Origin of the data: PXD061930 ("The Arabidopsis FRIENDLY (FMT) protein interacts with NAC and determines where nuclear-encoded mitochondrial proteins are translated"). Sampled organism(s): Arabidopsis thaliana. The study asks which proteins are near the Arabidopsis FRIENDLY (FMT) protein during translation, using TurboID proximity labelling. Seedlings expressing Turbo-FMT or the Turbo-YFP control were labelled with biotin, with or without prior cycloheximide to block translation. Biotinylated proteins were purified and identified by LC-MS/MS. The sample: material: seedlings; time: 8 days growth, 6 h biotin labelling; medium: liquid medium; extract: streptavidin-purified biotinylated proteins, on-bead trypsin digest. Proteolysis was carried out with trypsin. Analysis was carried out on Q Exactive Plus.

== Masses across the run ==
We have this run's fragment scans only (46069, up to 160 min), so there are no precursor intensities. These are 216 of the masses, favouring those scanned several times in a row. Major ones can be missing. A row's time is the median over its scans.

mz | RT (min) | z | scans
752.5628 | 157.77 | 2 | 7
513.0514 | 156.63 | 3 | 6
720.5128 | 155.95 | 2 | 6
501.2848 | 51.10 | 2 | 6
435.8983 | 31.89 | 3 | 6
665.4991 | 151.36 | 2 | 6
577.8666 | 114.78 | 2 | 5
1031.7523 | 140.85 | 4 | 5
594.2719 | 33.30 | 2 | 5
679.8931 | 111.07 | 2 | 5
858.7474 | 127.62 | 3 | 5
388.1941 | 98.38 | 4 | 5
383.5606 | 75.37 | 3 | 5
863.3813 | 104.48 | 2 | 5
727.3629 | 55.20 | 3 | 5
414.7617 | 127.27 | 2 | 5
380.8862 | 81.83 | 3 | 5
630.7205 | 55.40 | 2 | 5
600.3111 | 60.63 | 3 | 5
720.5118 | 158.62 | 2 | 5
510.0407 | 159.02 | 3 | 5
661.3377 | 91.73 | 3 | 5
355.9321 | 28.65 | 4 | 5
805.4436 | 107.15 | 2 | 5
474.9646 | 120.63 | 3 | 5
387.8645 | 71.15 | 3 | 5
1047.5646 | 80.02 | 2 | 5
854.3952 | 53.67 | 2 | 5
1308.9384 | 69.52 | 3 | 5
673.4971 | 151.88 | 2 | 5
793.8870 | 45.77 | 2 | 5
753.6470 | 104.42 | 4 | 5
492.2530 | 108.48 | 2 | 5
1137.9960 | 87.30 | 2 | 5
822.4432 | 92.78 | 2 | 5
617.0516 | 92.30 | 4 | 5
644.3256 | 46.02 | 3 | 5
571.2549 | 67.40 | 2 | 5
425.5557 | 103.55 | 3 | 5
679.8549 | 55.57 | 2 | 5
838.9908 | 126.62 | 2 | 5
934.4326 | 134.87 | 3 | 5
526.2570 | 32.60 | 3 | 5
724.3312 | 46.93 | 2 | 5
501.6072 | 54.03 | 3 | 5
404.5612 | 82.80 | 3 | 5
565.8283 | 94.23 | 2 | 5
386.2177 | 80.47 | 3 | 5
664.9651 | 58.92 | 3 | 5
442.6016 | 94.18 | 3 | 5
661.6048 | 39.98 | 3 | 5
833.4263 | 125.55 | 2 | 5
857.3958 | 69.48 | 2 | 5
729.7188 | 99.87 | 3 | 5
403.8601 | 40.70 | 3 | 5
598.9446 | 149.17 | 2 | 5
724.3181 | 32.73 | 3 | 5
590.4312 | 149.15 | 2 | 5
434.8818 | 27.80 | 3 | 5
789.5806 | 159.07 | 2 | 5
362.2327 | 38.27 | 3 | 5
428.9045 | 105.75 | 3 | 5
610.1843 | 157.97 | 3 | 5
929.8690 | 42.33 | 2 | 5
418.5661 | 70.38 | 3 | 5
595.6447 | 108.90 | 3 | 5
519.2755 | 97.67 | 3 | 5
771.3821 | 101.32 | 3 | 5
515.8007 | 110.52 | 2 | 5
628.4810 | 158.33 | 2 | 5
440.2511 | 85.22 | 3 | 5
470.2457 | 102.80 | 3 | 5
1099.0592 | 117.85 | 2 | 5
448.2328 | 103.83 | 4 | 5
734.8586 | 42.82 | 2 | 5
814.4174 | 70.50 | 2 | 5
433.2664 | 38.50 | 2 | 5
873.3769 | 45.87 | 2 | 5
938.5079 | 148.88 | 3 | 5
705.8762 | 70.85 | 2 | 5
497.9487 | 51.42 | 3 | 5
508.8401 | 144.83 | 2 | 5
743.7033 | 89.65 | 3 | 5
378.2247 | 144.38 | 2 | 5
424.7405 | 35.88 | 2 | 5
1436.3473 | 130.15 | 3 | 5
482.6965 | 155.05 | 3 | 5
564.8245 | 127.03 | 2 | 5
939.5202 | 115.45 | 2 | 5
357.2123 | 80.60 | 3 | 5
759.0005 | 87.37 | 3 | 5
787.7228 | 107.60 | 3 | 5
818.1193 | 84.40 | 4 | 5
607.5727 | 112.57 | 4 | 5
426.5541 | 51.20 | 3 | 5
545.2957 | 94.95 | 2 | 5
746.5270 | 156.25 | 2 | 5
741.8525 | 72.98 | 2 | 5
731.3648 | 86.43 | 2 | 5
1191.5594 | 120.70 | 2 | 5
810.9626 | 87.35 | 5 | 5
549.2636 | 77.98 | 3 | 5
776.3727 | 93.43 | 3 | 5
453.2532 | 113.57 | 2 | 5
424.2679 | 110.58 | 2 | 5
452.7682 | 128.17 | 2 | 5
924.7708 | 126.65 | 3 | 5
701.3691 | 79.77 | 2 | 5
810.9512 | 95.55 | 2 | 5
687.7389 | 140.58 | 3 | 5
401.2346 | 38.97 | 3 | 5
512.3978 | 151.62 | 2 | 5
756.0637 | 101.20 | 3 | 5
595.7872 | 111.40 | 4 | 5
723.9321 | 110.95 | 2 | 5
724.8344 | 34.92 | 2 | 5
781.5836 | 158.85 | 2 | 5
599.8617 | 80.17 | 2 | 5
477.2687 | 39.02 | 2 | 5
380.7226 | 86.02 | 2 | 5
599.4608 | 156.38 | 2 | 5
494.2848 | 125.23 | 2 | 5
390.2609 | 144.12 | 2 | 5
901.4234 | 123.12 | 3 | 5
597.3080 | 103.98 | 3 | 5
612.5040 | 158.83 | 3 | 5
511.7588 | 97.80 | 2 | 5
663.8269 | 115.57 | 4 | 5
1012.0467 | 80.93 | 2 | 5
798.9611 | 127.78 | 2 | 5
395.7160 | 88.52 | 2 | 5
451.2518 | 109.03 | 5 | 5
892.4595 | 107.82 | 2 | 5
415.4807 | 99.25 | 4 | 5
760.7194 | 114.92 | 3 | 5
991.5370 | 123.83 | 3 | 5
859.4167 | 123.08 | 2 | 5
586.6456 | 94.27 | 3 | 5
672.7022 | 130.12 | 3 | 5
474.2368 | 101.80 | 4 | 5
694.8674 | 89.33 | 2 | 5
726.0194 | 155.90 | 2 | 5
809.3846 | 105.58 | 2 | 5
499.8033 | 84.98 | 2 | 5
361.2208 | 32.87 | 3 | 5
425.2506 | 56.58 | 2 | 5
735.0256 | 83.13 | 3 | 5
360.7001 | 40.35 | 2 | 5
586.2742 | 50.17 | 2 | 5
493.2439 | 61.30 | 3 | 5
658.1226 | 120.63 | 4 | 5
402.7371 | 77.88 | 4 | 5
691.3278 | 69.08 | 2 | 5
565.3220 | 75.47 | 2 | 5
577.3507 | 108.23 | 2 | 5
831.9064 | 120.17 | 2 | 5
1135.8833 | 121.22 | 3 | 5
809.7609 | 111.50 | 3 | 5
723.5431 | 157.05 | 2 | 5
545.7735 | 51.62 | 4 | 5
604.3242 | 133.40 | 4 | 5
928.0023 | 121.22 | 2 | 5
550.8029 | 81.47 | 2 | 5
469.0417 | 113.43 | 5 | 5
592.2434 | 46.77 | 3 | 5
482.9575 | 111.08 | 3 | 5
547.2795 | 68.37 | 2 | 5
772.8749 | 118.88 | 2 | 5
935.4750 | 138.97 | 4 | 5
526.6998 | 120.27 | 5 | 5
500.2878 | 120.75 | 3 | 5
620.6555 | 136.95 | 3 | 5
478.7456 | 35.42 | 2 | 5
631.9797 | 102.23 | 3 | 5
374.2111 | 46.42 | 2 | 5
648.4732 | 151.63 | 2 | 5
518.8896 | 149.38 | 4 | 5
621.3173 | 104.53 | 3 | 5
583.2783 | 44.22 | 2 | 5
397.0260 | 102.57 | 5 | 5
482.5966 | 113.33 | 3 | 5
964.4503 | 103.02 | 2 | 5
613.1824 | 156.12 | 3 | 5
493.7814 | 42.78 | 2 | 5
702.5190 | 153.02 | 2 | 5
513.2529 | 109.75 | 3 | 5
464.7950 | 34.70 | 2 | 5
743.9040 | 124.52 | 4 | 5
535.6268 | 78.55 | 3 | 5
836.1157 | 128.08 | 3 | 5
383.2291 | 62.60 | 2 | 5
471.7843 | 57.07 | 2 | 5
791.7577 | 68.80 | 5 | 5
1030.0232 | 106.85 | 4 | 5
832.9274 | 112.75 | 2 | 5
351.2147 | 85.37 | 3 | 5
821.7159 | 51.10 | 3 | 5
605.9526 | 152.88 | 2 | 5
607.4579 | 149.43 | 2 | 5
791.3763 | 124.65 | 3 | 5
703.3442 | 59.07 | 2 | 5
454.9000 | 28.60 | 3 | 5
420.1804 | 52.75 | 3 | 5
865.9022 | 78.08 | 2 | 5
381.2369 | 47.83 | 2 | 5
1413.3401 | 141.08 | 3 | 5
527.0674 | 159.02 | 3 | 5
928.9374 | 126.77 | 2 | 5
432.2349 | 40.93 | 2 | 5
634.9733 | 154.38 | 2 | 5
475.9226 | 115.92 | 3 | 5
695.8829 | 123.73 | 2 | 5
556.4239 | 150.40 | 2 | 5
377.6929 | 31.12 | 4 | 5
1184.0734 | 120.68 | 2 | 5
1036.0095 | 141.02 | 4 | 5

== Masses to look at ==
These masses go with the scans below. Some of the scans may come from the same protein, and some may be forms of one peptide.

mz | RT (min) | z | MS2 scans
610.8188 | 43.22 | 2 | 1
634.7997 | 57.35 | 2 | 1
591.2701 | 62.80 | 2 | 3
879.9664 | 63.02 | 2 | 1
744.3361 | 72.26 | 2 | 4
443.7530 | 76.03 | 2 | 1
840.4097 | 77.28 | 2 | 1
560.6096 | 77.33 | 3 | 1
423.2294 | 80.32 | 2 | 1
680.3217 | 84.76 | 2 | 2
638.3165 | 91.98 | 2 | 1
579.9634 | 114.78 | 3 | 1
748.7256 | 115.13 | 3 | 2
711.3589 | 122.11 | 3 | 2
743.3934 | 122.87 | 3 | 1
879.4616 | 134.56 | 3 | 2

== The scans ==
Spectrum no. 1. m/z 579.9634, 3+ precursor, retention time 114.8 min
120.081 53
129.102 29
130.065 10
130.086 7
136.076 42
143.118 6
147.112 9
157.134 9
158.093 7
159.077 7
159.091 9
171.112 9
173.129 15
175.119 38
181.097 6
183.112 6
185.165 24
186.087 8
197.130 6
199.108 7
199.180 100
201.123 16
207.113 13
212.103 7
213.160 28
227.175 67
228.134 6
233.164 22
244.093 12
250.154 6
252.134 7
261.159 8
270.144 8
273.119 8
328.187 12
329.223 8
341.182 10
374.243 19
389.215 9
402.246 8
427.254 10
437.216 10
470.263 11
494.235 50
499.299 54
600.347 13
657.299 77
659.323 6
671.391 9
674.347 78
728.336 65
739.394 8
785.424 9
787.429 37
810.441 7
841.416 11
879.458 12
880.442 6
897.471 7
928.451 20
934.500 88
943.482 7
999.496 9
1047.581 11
Fragment assignments:
  175.119 y1
  437.216 y3
  494.235 y4
  657.299 y5
  728.336 y6
  841.416 y7
  928.451 y8
  999.496 y9
  227.175 b2
  470.263 b4
  739.394 b7
  810.441 b8
  897.471 b9
  158.093 y1-17
  273.119 y2-17
  879.458 b9-18
  880.442 b9-17
  199.180 a2
  159.077 int AS
  171.112 int PT-28
  173.129 int SL-28
  181.097 int PT-18
  183.112 int SL-18
  199.108 int PT
  201.123 int SL
  228.134 int IN
  244.093 int NE
  252.134 int PTA-18
  270.144 int PTA
  341.182 int PTAA
  120.081 imm F
  136.076 imm Y
Top candidate: IINEPTAASLAYGFDR
Match confidence: high
Protein: Heat shock 70 kDa protein 6, chloroplastic (HSP70-6, Q9STW6)
Likely also present: VLVDIVSASANATPGLGR, charge 3, m/z 580.66; its peaks: b2 213.160, y4 402.246, b4 427.254, y5 499.299, y6 600.347, y8 785.424

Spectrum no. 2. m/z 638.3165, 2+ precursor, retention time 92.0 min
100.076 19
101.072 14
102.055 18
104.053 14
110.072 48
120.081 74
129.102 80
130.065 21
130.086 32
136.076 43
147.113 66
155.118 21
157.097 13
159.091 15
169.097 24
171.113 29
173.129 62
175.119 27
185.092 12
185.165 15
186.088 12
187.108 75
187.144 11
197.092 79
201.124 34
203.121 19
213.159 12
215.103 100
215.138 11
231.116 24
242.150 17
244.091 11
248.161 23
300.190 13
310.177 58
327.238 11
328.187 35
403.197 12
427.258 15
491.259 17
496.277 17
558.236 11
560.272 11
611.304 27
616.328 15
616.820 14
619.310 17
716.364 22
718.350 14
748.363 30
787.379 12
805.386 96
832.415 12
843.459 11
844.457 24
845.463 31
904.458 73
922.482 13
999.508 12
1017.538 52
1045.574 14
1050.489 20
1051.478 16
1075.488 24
Fragment assignments: none
Top candidate: none found

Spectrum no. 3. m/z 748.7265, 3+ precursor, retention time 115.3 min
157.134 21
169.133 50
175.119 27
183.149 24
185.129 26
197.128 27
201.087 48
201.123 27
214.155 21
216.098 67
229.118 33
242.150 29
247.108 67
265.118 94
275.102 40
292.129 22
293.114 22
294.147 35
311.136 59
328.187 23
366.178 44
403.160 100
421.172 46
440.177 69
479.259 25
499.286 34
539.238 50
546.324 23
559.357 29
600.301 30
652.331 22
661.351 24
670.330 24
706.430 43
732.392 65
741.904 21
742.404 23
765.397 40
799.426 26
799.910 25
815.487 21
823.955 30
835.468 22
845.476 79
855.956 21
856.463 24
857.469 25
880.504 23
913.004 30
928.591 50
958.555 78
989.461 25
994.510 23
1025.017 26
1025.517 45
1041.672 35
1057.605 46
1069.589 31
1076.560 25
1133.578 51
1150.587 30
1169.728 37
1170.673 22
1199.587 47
Fragment assignments:
  294.147 y2
  1076.560 y9
  1133.578 y10
  741.904 y13^2
  799.426 y14^2
  855.956 y15^2
  293.114 b2
  421.172 b3
  1069.589 y10-64
  823.955 y15-64^2
  275.102 b2-18
  403.160 b3-18
  994.510 b8-18
  1150.587 b10-18
  265.118 a2
  366.178 int IDH
  479.259 int IIDH
  742.404 y13^2+i
  856.463 y15^2+i
Top candidate: EYQIIDHLVGPTLKDEVM[+15.9949]K
Match confidence: fairly high
Protein: Small ribosomal subunit protein uS5y/uS5u/uS5v (RPS2B, Q93VB8) (or a close relative)

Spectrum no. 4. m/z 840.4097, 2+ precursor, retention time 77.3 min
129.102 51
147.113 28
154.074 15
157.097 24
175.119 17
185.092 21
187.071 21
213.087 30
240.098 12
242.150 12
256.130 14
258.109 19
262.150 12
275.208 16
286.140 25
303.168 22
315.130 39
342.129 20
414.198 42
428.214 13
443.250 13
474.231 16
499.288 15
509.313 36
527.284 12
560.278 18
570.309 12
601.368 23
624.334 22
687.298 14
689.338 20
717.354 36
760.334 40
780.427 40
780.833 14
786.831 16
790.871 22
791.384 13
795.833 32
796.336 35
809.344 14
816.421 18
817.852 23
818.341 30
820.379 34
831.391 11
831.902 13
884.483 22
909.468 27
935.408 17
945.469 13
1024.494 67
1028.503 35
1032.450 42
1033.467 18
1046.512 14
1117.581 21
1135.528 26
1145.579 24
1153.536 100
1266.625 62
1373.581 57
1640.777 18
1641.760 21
Fragment assignments:
  147.113 y1
  275.208 y2
  509.313 y4
  624.334 y5
  780.427 y7
  909.468 y8
  1024.494 y9
  1153.536 y10
  1266.625 y11
  790.871 y14^2
  157.097 b2
  286.140 b3
  414.198 b4
  527.284 b5
  1135.528 y10-18
  689.338 y12-17^2
  129.102 a2
  499.288 a5
  831.902 p-17^2
  315.130 int GEQ
  428.214 int GEQL
Top candidate: VGEQLEDEGVDSFKK
Match confidence: high
Protein: Transaldolase (AN1_LOCUS22108, A0A654G0W2)

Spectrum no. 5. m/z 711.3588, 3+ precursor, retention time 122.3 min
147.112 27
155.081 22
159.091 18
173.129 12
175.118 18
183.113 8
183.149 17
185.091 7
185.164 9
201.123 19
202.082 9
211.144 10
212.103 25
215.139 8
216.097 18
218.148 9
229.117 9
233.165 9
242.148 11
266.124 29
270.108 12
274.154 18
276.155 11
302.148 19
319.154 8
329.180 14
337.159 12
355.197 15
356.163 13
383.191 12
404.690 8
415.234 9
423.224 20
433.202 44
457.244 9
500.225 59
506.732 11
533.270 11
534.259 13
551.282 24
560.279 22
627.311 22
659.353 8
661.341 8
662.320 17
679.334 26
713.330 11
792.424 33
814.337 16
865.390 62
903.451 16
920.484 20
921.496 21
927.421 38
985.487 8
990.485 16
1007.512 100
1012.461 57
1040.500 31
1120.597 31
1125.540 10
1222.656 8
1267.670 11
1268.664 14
Fragment assignments:
  147.112 y1
  276.155 y2
  423.224 y3
  551.282 y4
  679.334 y5
  792.424 y6
  920.484 y7
  1007.512 y8
  1120.597 y9
  1267.670 y10
  266.124 b2
  337.159 b3
  500.225 b4
  356.163 b6^2
  404.690 b7^2
  865.390 b8
  433.202 b8^2
  1012.461 b9
  506.732 b9^2
  1125.540 b10
  533.270 y4-18
  534.259 y4-17
  662.320 y5-17
  903.451 y7-17
  990.485 y8-17
  319.154 b3-18
  155.081 int PG
  173.129 int IS-28
  183.113 int IS-18
  201.123 int IS
  212.103 int PN
  216.097 int SQ
  242.148 int QL
  302.148 int PGF
  329.180 int ISQ
  415.234 int PGFI
  1268.664 y10+i
Top candidate: HQAYPNPGFISQLQQFEK
Match confidence: high
Protein: Dual specificity protein phosphatase 1B (DSPTP1B, Q9M8K7)

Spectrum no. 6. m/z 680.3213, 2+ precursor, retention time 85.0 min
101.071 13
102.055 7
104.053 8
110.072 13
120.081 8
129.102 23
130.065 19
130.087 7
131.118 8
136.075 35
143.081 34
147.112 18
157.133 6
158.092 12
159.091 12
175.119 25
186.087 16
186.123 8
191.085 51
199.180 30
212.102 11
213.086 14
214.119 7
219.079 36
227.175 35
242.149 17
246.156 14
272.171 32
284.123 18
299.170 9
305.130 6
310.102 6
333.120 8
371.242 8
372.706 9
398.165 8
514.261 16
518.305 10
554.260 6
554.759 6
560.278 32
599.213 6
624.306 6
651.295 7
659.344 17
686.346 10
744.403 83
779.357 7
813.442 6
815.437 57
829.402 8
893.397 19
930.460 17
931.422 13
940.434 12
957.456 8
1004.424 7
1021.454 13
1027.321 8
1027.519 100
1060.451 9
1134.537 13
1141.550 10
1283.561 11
Fragment assignments:
  175.119 y1
  272.171 y2
  371.242 y3
  518.305 y4
  744.403 y6
  372.706 y6^2
  815.437 y7
  930.460 y8
  1027.519 y9
  514.261 y9^2
  1141.550 y10
  219.079 b2
  333.120 b3
  158.092 y1-17
  599.213 b6-17
  191.085 a2
  305.130 a3
  212.102 int NP
  213.086 int PD
  284.123 int PDA
  398.165 int NPDA
  102.055 imm E
  104.053 imm M
  120.081 imm F
Top candidate: SMNPDAPEFVPR
Match confidence: high
Protein: Protein REDUCED CHLOROPLAST COVERAGE 3 (REC3, F4HZK4)

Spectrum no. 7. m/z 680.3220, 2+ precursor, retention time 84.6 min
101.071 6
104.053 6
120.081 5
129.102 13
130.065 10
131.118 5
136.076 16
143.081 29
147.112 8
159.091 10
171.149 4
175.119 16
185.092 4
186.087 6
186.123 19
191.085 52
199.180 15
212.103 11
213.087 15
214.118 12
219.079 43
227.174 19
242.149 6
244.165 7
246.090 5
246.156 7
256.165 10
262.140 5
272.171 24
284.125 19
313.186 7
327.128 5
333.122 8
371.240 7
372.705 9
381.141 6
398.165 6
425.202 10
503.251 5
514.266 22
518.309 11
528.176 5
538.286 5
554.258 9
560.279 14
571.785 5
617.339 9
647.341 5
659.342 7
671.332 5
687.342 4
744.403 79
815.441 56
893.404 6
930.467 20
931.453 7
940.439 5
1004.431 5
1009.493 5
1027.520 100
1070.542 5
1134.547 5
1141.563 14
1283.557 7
The same precursor as scan 6 and at about the same time. Shared peaks include scan 6's y4, y6, y6^2, y7, y8, y9, y9^2 and y10.
Fragment assignments:
  175.119 y1
  272.171 y2
  371.240 y3
  518.309 y4
  744.403 y6
  372.705 y6^2
  815.441 y7
  930.467 y8
  1027.520 y9
  514.266 y9^2
  1141.563 y10
  219.079 b2
  333.122 b3
  528.176 b5-17
  191.085 a2
  185.092 int PD-28
  212.103 int NP
  213.087 int PD
  246.090 int MN
  284.125 int PDA
  327.128 int NPD
  398.165 int NPDA
  104.053 imm M
  120.081 imm F
Top candidate: SMNPDAPEFVPR
Match confidence: high
Protein: Protein REDUCED CHLOROPLAST COVERAGE 3 (REC3, F4HZK4)

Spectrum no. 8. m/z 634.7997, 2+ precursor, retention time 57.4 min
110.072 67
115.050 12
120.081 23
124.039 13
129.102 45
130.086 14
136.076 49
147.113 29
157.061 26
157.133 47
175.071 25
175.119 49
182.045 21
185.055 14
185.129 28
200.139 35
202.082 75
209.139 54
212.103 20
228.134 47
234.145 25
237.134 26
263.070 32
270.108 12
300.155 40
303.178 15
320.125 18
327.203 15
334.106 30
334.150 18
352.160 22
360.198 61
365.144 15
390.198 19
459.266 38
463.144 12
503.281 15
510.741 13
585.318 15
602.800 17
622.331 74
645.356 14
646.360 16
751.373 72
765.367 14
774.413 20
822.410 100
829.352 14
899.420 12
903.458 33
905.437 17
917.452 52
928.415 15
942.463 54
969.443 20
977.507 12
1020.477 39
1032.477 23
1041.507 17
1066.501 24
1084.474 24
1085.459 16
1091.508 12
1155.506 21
Fragment assignments:
  175.119 y1
  303.178 y2
  360.198 y3
  459.266 y4
  622.331 y5
  751.373 y6
  822.410 y7
  969.443 y8
  1084.474 y9
  1155.506 y10
  185.129 b2
  300.155 b3
  1020.477 y9-64
  1091.508 y10-64
  157.133 a2
  602.800 p-64^2
  334.106 int ADM[+15.9949]
  136.076 imm Y
Top candidate: LADM[+15.9949]AEYVGQR
Match confidence: high
Protein: Oleosin 5 (At3g01570, Q9SS98)

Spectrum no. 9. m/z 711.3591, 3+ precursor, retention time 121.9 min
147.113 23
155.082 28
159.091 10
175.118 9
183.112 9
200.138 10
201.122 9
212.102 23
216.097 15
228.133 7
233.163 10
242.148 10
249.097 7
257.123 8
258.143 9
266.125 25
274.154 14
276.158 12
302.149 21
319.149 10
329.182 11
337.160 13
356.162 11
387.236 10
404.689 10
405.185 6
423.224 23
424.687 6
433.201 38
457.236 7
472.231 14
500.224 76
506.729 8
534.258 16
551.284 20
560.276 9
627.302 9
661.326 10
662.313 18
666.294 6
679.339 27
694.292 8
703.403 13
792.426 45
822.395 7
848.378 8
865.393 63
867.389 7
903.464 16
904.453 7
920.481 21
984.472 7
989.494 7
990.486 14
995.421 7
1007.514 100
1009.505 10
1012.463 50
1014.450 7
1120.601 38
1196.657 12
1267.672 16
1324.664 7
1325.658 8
The same precursor as scan 5 and at about the same time. Shared peaks include scan 5's y3, y4, y5, y6, y7, y8, y9 and y10.
Fragment assignments:
  147.113 y1
  276.158 y2
  423.224 y3
  551.284 y4
  679.339 y5
  792.426 y6
  920.481 y7
  1007.514 y8
  1120.601 y9
  1267.672 y10
  266.125 b2
  337.160 b3
  500.224 b4
  356.162 b6^2
  404.689 b7^2
  865.393 b8
  433.201 b8^2
  1012.463 b9
  506.729 b9^2
  258.143 y2-18
  534.258 y4-17
  661.326 y5-18
  662.313 y5-17
  903.464 y7-17
  989.494 y8-18
  990.486 y8-17
  249.097 b2-17
  319.149 b3-18
  694.292 b6-17
  848.378 b8-17
  424.687 b8-17^2
  984.472 b17-18^2
  472.231 a4
  155.082 int PG
  183.112 int IS-18
  201.122 int IS
  212.102 int PN
  216.097 int SQ
  242.148 int QL
  257.123 int QQ
  302.149 int PGF
  329.182 int ISQ
Top candidate: HQAYPNPGFISQLQQFEK
Match confidence: high
Protein: Dual specificity protein phosphatase 1B (DSPTP1B, Q9M8K7)

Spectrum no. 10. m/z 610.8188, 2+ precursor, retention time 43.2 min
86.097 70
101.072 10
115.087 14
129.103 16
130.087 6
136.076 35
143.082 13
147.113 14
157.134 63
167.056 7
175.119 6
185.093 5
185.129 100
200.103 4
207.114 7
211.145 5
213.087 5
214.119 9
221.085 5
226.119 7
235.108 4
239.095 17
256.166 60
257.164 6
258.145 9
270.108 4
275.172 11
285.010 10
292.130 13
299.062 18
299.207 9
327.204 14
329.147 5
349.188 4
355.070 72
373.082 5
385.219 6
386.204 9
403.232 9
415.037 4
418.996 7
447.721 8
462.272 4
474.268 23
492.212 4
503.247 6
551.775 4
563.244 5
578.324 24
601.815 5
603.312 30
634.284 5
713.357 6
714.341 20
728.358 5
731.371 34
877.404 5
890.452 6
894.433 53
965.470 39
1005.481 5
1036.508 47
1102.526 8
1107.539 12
Fragment assignments:
  147.113 y1
  275.172 y2
  403.232 y3
  474.268 y4
  603.312 y5
  731.371 y6
  894.433 y7
  447.721 y7^2
  965.470 y8
  1036.508 y9
  1107.539 y10
  185.129 b2
  256.166 b3
  327.204 b4
  129.103 y1-18
  130.087 y1-17
  258.145 y2-17
  385.219 y3-18
  386.204 y3-17
  713.357 y6-18
  714.341 y6-17
  877.404 y7-17
  157.134 a2
  299.207 a4
  601.815 p-18^2
  115.087 int AA-28
  143.082 int AA
  200.103 int AQ
  207.114 int AY-28
  214.119 int AAA
  235.108 int AY
  292.130 int YQ
  329.147 int QEA
  492.212 int AYQE
  86.097 imm L/I
  101.072 imm Q
  136.076 imm Y
Top candidate: LAAAYQEAQQK
Match confidence: high
Protein: YTH domain-containing protein ECT2 (ECT2, Q9LJE5)

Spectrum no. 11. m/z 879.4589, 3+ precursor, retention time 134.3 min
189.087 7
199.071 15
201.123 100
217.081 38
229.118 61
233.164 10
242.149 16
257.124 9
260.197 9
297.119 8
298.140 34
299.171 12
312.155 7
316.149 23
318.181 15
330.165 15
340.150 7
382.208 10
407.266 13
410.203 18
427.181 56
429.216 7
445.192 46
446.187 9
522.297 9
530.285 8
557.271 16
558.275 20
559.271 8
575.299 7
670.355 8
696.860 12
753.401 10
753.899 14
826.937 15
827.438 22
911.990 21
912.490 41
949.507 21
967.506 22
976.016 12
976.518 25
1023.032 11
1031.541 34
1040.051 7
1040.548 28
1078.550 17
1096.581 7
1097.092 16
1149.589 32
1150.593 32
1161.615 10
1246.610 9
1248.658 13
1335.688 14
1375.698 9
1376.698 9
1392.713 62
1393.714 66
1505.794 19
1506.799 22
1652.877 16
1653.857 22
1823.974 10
Fragment assignments:
  260.197 y2
  407.266 y3
  522.297 y4
  949.507 y8
  1078.550 y9
  1149.589 y10
  575.299 y10^2
  1248.658 y11
  1335.688 y12
  1392.713 y13
  696.860 y13^2
  1505.794 y14
  753.401 y14^2
  1652.877 y15
  826.937 y15^2
  911.990 y17^2
  976.016 y18^2
  1040.051 y19^2
  1096.581 y20^2
  229.118 b2
  316.149 b3
  445.192 b4
  558.275 b5
  967.506 y18-17^2
  1031.541 y19-17^2
  298.140 b3-18
  427.181 b4-18
  201.123 a2
  530.285 a5
  189.087 int SE-28
  199.071 int SE-18
  217.081 int SE
  242.149 int IQ
  257.124 int QQ
  299.171 int QGL
  312.155 int LSE-18
  318.181 int GLF
  330.165 int LSE
  753.899 y14^2+i
  827.438 y15^2+i
  912.490 y17^2+i
  976.518 y18^2+i
  1097.092 y20^2+i
  1150.593 y10+i
  1393.714 y13+i
  1506.799 y14+i
Top candidate: DLSEIQQGLFIGSVAEANNKDFLK
Match confidence: high
Protein: Dual specificity protein phosphatase 1B (DSPTP1B, Q9M8K7)

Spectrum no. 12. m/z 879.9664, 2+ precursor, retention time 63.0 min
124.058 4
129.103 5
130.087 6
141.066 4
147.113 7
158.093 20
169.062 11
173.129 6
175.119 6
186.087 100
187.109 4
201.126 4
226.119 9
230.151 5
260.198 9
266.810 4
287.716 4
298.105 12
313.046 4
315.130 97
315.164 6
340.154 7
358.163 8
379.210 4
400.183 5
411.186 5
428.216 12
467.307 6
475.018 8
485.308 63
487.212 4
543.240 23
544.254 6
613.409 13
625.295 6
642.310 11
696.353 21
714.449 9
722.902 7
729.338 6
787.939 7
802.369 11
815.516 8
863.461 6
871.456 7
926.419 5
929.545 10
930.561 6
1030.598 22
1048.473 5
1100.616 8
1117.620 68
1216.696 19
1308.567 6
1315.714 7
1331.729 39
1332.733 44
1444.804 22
Fragment assignments:
  147.113 y1
  260.198 y2
  485.308 y4
  613.409 y5
  714.449 y6
  929.545 y8
  1030.598 y9
  1117.620 y10
  1216.696 y11
  1331.729 y12
  1444.804 y13
  722.902 y13^2
  186.087 b2
  315.130 b3
  428.216 b4
  543.240 b5
  642.310 b6
  729.338 b7
  129.103 y1-18
  130.087 y1-17
  169.062 b2-17
  298.105 b3-17
  411.186 b4-17
  625.295 b6-17
  926.419 b9-18
  158.093 a2
  871.456 p-17^2
  187.109 int VS
  226.119 int PQ
  230.151 int TK
  340.154 int EID-18
  358.163 int EID
  1332.733 y12+i
Top candidate: NAEIDVSTNTTKPQLK
Match confidence: high
Protein: Protein REDUCED CHLOROPLAST COVERAGE 3 (REC3, F4HZK4)

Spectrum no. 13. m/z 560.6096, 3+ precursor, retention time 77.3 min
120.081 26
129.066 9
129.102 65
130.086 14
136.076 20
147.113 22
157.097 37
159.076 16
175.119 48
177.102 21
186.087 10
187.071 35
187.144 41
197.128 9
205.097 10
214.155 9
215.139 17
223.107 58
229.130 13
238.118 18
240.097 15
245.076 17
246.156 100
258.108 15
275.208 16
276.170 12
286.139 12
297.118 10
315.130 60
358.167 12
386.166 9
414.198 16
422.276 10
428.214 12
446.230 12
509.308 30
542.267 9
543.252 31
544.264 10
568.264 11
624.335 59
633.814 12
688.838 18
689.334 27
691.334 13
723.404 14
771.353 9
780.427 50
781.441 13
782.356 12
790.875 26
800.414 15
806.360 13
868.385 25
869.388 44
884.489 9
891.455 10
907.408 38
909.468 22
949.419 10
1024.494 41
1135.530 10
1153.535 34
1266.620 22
The same neutral mass as scan 4, at another charge and at about the same time. Shared peaks include that scan's y4, y5, y7, y8, y9, y10, y11 and y14^2.
Fragment assignments:
  147.113 y1
  275.208 y2
  422.276 y3
  509.308 y4
  624.335 y5
  723.404 y6
  780.427 y7
  909.468 y8
  1024.494 y9
  1153.535 y10
  1266.620 y11
  633.814 y11^2
  790.875 y14^2
  157.097 b2
  286.139 b3
  414.198 b4
  771.353 b7
  130.086 y1-17
  246.156 y4-18^2
  891.455 y8-18
  446.230 y8-18^2
  1135.530 y10-18
  568.264 y10-18^2
  688.838 y12-18^2
  689.334 y12-17^2
  782.356 y14-17^2
  129.102 a2
  159.076 int GE-28
  187.071 int GE
  240.097 int EQ-18
  245.076 int ED
  258.108 int EQ
  276.170 int FK
  297.118 int GEQ-18
  315.130 int GEQ
  428.214 int GEQL
  120.081 imm F
Top candidate: VGEQLEDEGVDSFKK
Match confidence: high
Protein: Transaldolase (AN1_LOCUS22108, A0A654G0W2)
Likely also present: TLTDFMHTR, charge 2, m/z 561.27; its peaks: y1 175.119, b2 215.139, y4 544.264, y5 691.334, y6 806.360, y7 907.408

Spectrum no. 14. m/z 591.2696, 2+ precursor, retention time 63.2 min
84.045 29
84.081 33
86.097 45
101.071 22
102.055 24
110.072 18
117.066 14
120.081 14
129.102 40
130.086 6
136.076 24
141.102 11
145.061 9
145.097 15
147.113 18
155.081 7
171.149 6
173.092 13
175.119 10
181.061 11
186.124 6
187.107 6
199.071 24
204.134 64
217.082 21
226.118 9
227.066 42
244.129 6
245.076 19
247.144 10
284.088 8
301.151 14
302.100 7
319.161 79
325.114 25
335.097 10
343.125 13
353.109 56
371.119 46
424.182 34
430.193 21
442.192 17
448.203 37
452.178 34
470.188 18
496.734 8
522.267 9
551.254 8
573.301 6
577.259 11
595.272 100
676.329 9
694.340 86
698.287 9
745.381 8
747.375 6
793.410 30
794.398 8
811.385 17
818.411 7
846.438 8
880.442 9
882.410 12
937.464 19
Fragment assignments: none
Top candidate: unknown

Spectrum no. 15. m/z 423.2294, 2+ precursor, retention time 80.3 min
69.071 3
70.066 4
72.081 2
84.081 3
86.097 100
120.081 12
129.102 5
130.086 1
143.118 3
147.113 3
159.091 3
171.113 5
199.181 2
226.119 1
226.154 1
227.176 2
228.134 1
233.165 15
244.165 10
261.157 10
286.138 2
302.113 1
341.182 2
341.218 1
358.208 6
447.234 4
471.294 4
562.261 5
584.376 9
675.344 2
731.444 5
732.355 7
Fragment assignments:
  147.113 y1
  261.157 y2
  447.234 y3
  562.261 y4
  675.344 y5
  171.113 b2
  129.102 y1-18
  130.086 y1-17
  143.118 a2
  286.138 int GID
  302.113 int DW
  84.081 imm K-17
  86.097 imm L/I
  159.091 imm W
Top candidate: LGIDWNK
Match confidence: high
Protein: Transaldolase (AN1_LOCUS22108, A0A654G0W2)

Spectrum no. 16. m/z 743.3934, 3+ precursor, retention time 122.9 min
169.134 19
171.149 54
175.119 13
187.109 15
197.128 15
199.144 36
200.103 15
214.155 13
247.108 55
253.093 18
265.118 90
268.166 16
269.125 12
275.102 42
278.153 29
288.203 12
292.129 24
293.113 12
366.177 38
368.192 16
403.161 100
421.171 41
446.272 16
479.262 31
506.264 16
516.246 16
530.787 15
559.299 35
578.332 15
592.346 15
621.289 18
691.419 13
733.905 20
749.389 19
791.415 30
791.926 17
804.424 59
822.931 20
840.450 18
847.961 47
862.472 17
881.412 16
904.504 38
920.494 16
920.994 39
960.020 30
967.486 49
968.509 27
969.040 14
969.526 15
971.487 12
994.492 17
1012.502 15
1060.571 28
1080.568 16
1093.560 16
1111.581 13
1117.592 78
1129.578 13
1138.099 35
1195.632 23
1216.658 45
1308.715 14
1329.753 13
Compared with scan 3, the neutral mass is about 16.00 Da lighter. Shared peaks include scan 3's b2 and b3. Moved by the same mass, divided by the ion's charge: scan 3's y2 to 278.153, y9 to 1060.571, y10 to 1117.592, y13^2 to 733.905, y14^2 to 791.415.
Fragment assignments:
  278.153 y2
  506.264 y4
  621.289 y5
  749.389 y6
  862.472 y7
  1060.571 y9
  530.787 y9^2
  1117.592 y10
  559.299 y10^2
  1216.658 y11
  1329.753 y12
  733.905 y13^2
  791.415 y14^2
  847.961 y15^2
  904.504 y16^2
  293.113 b2
  421.171 b3
  1012.502 b8
  1111.581 b9
  960.020 y17-17^2
  275.102 b2-18
  403.161 b3-18
  516.246 b4-18
  881.412 b7-18
  994.492 b8-18
  1093.560 b9-18
  265.118 a2
  253.093 int DH
  292.129 int YQ
  366.177 int IDH
  479.262 int IIDH
Top candidate: EYQIIDHLVGPTLKDEVMK
Match confidence: high
Protein: Small ribosomal subunit protein uS5y/uS5u/uS5v (RPS2B, Q93VB8) (or a close relative)
Likely also present: VVAQSVLPGILQGDKSDALLYGSVDNGKK, charge 4, m/z 743.66; its peaks: b2 199.144, y4 446.272, y8 804.424, y9 967.486, y10 1080.568

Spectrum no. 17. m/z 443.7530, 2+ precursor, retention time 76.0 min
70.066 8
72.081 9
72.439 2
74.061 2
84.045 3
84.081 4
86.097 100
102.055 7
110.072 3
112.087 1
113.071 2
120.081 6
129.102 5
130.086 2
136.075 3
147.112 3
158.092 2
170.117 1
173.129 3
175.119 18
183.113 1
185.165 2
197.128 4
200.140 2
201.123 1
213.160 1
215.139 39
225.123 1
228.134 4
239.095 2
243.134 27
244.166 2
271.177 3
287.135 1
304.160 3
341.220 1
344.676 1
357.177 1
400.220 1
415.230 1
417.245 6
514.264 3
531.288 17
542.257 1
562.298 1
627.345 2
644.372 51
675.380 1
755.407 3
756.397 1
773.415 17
Fragment assignments:
  175.119 y1
  304.160 y2
  417.245 y3
  531.288 y4
  644.372 y5
  773.415 y6
  243.134 b2
  158.092 y1-17
  287.135 y2-17
  400.220 y3-17
  514.264 y4-17
  627.345 y5-17
  755.407 y6-18
  225.123 b2-18
  215.139 a2
  200.140 int LN-28
  228.134 int LN
  341.220 int LNL
  357.177 int ELN
  84.045 imm E-18
  86.097 imm L/I
  102.055 imm E
  112.087 imm R-17
Top candidate: LELNLER
Match confidence: high
Protein: Protein REDUCED CHLOROPLAST COVERAGE 3 (REC3, F4HZK4)

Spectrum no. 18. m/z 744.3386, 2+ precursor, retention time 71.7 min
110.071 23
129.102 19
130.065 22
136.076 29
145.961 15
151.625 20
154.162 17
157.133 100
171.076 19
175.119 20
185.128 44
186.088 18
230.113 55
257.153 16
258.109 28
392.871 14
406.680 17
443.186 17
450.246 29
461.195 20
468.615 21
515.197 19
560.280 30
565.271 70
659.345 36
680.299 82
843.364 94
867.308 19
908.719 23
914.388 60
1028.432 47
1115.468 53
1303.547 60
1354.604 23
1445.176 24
Fragment assignments:
  175.119 y1
  450.246 y3
  565.271 y4
  680.299 y5
  843.364 y6
  914.388 y7
  1028.432 y8
  1115.468 y9
  1303.547 y11
  185.128 b2
  157.133 a2
  186.088 int NA
  136.076 imm Y
Top candidate: AISTSNAYN[+0.9840]DQFR
Match confidence: high
Protein: Transaldolase (AN1_LOCUS22108, A0A654G0W2)

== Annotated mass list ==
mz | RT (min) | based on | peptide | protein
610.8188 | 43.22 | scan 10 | LAAAYQEAQQK | ECT2
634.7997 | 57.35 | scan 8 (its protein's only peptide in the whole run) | LADM[+15.9949]AEYVGQR | At3g01570 (rests on one peptide)
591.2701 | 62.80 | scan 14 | unassigned | -
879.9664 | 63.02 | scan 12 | NAEIDVSTNTTKPQLK | REC3
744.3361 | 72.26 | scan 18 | AISTSNAYN[+0.9840]DQFR | Transaldolase (A0A654G0W2)
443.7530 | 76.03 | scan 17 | LELNLER | REC3
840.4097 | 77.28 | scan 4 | VGEQLEDEGVDSFKK | Transaldolase (A0A654G0W2)
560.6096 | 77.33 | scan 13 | VGEQLEDEGVDSFKK | Transaldolase (A0A654G0W2)
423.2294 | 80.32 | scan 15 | LGIDWNK | Transaldolase (A0A654G0W2)
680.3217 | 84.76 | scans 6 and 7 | SMNPDAPEFVPR | REC3
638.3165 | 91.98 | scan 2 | unassigned | -
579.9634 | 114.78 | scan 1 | IINEPTAASLAYGFDR | HSP70-6
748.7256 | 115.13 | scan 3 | EYQIIDHLVGPTLKDEVM[+15.9949]K | RPS2B (or a close relative)
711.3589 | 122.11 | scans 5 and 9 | HQAYPNPGFISQLQQFEK | DSPTP1B
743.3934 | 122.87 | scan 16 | EYQIIDHLVGPTLKDEVMK | RPS2B (or a close relative)
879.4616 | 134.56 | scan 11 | DLSEIQQGLFIGSVAEANNKDFLK | DSPTP1B

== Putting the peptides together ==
- Scans 4, 13, 15 and 18: 3 peptides of Transaldolase (AN1_LOCUS22108, A0A654G0W2). These scans cover residues 121-133 and 396-417 of its 438 residues.
- Scans 5, 9 and 11: 2 peptides of Dual specificity protein phosphatase 1B (DSPTP1B, Q9M8K7). These scans cover residues 24-47 and 144-161 of its 167 residues.
- Scans 6, 7, 12 and 17: 3 peptides of Protein REDUCED CHLOROPLAST COVERAGE 3 (REC3, F4HZK4). These scans cover residues 1273-1288, 1326-1332 and 1469-1480 of its 1608 residues.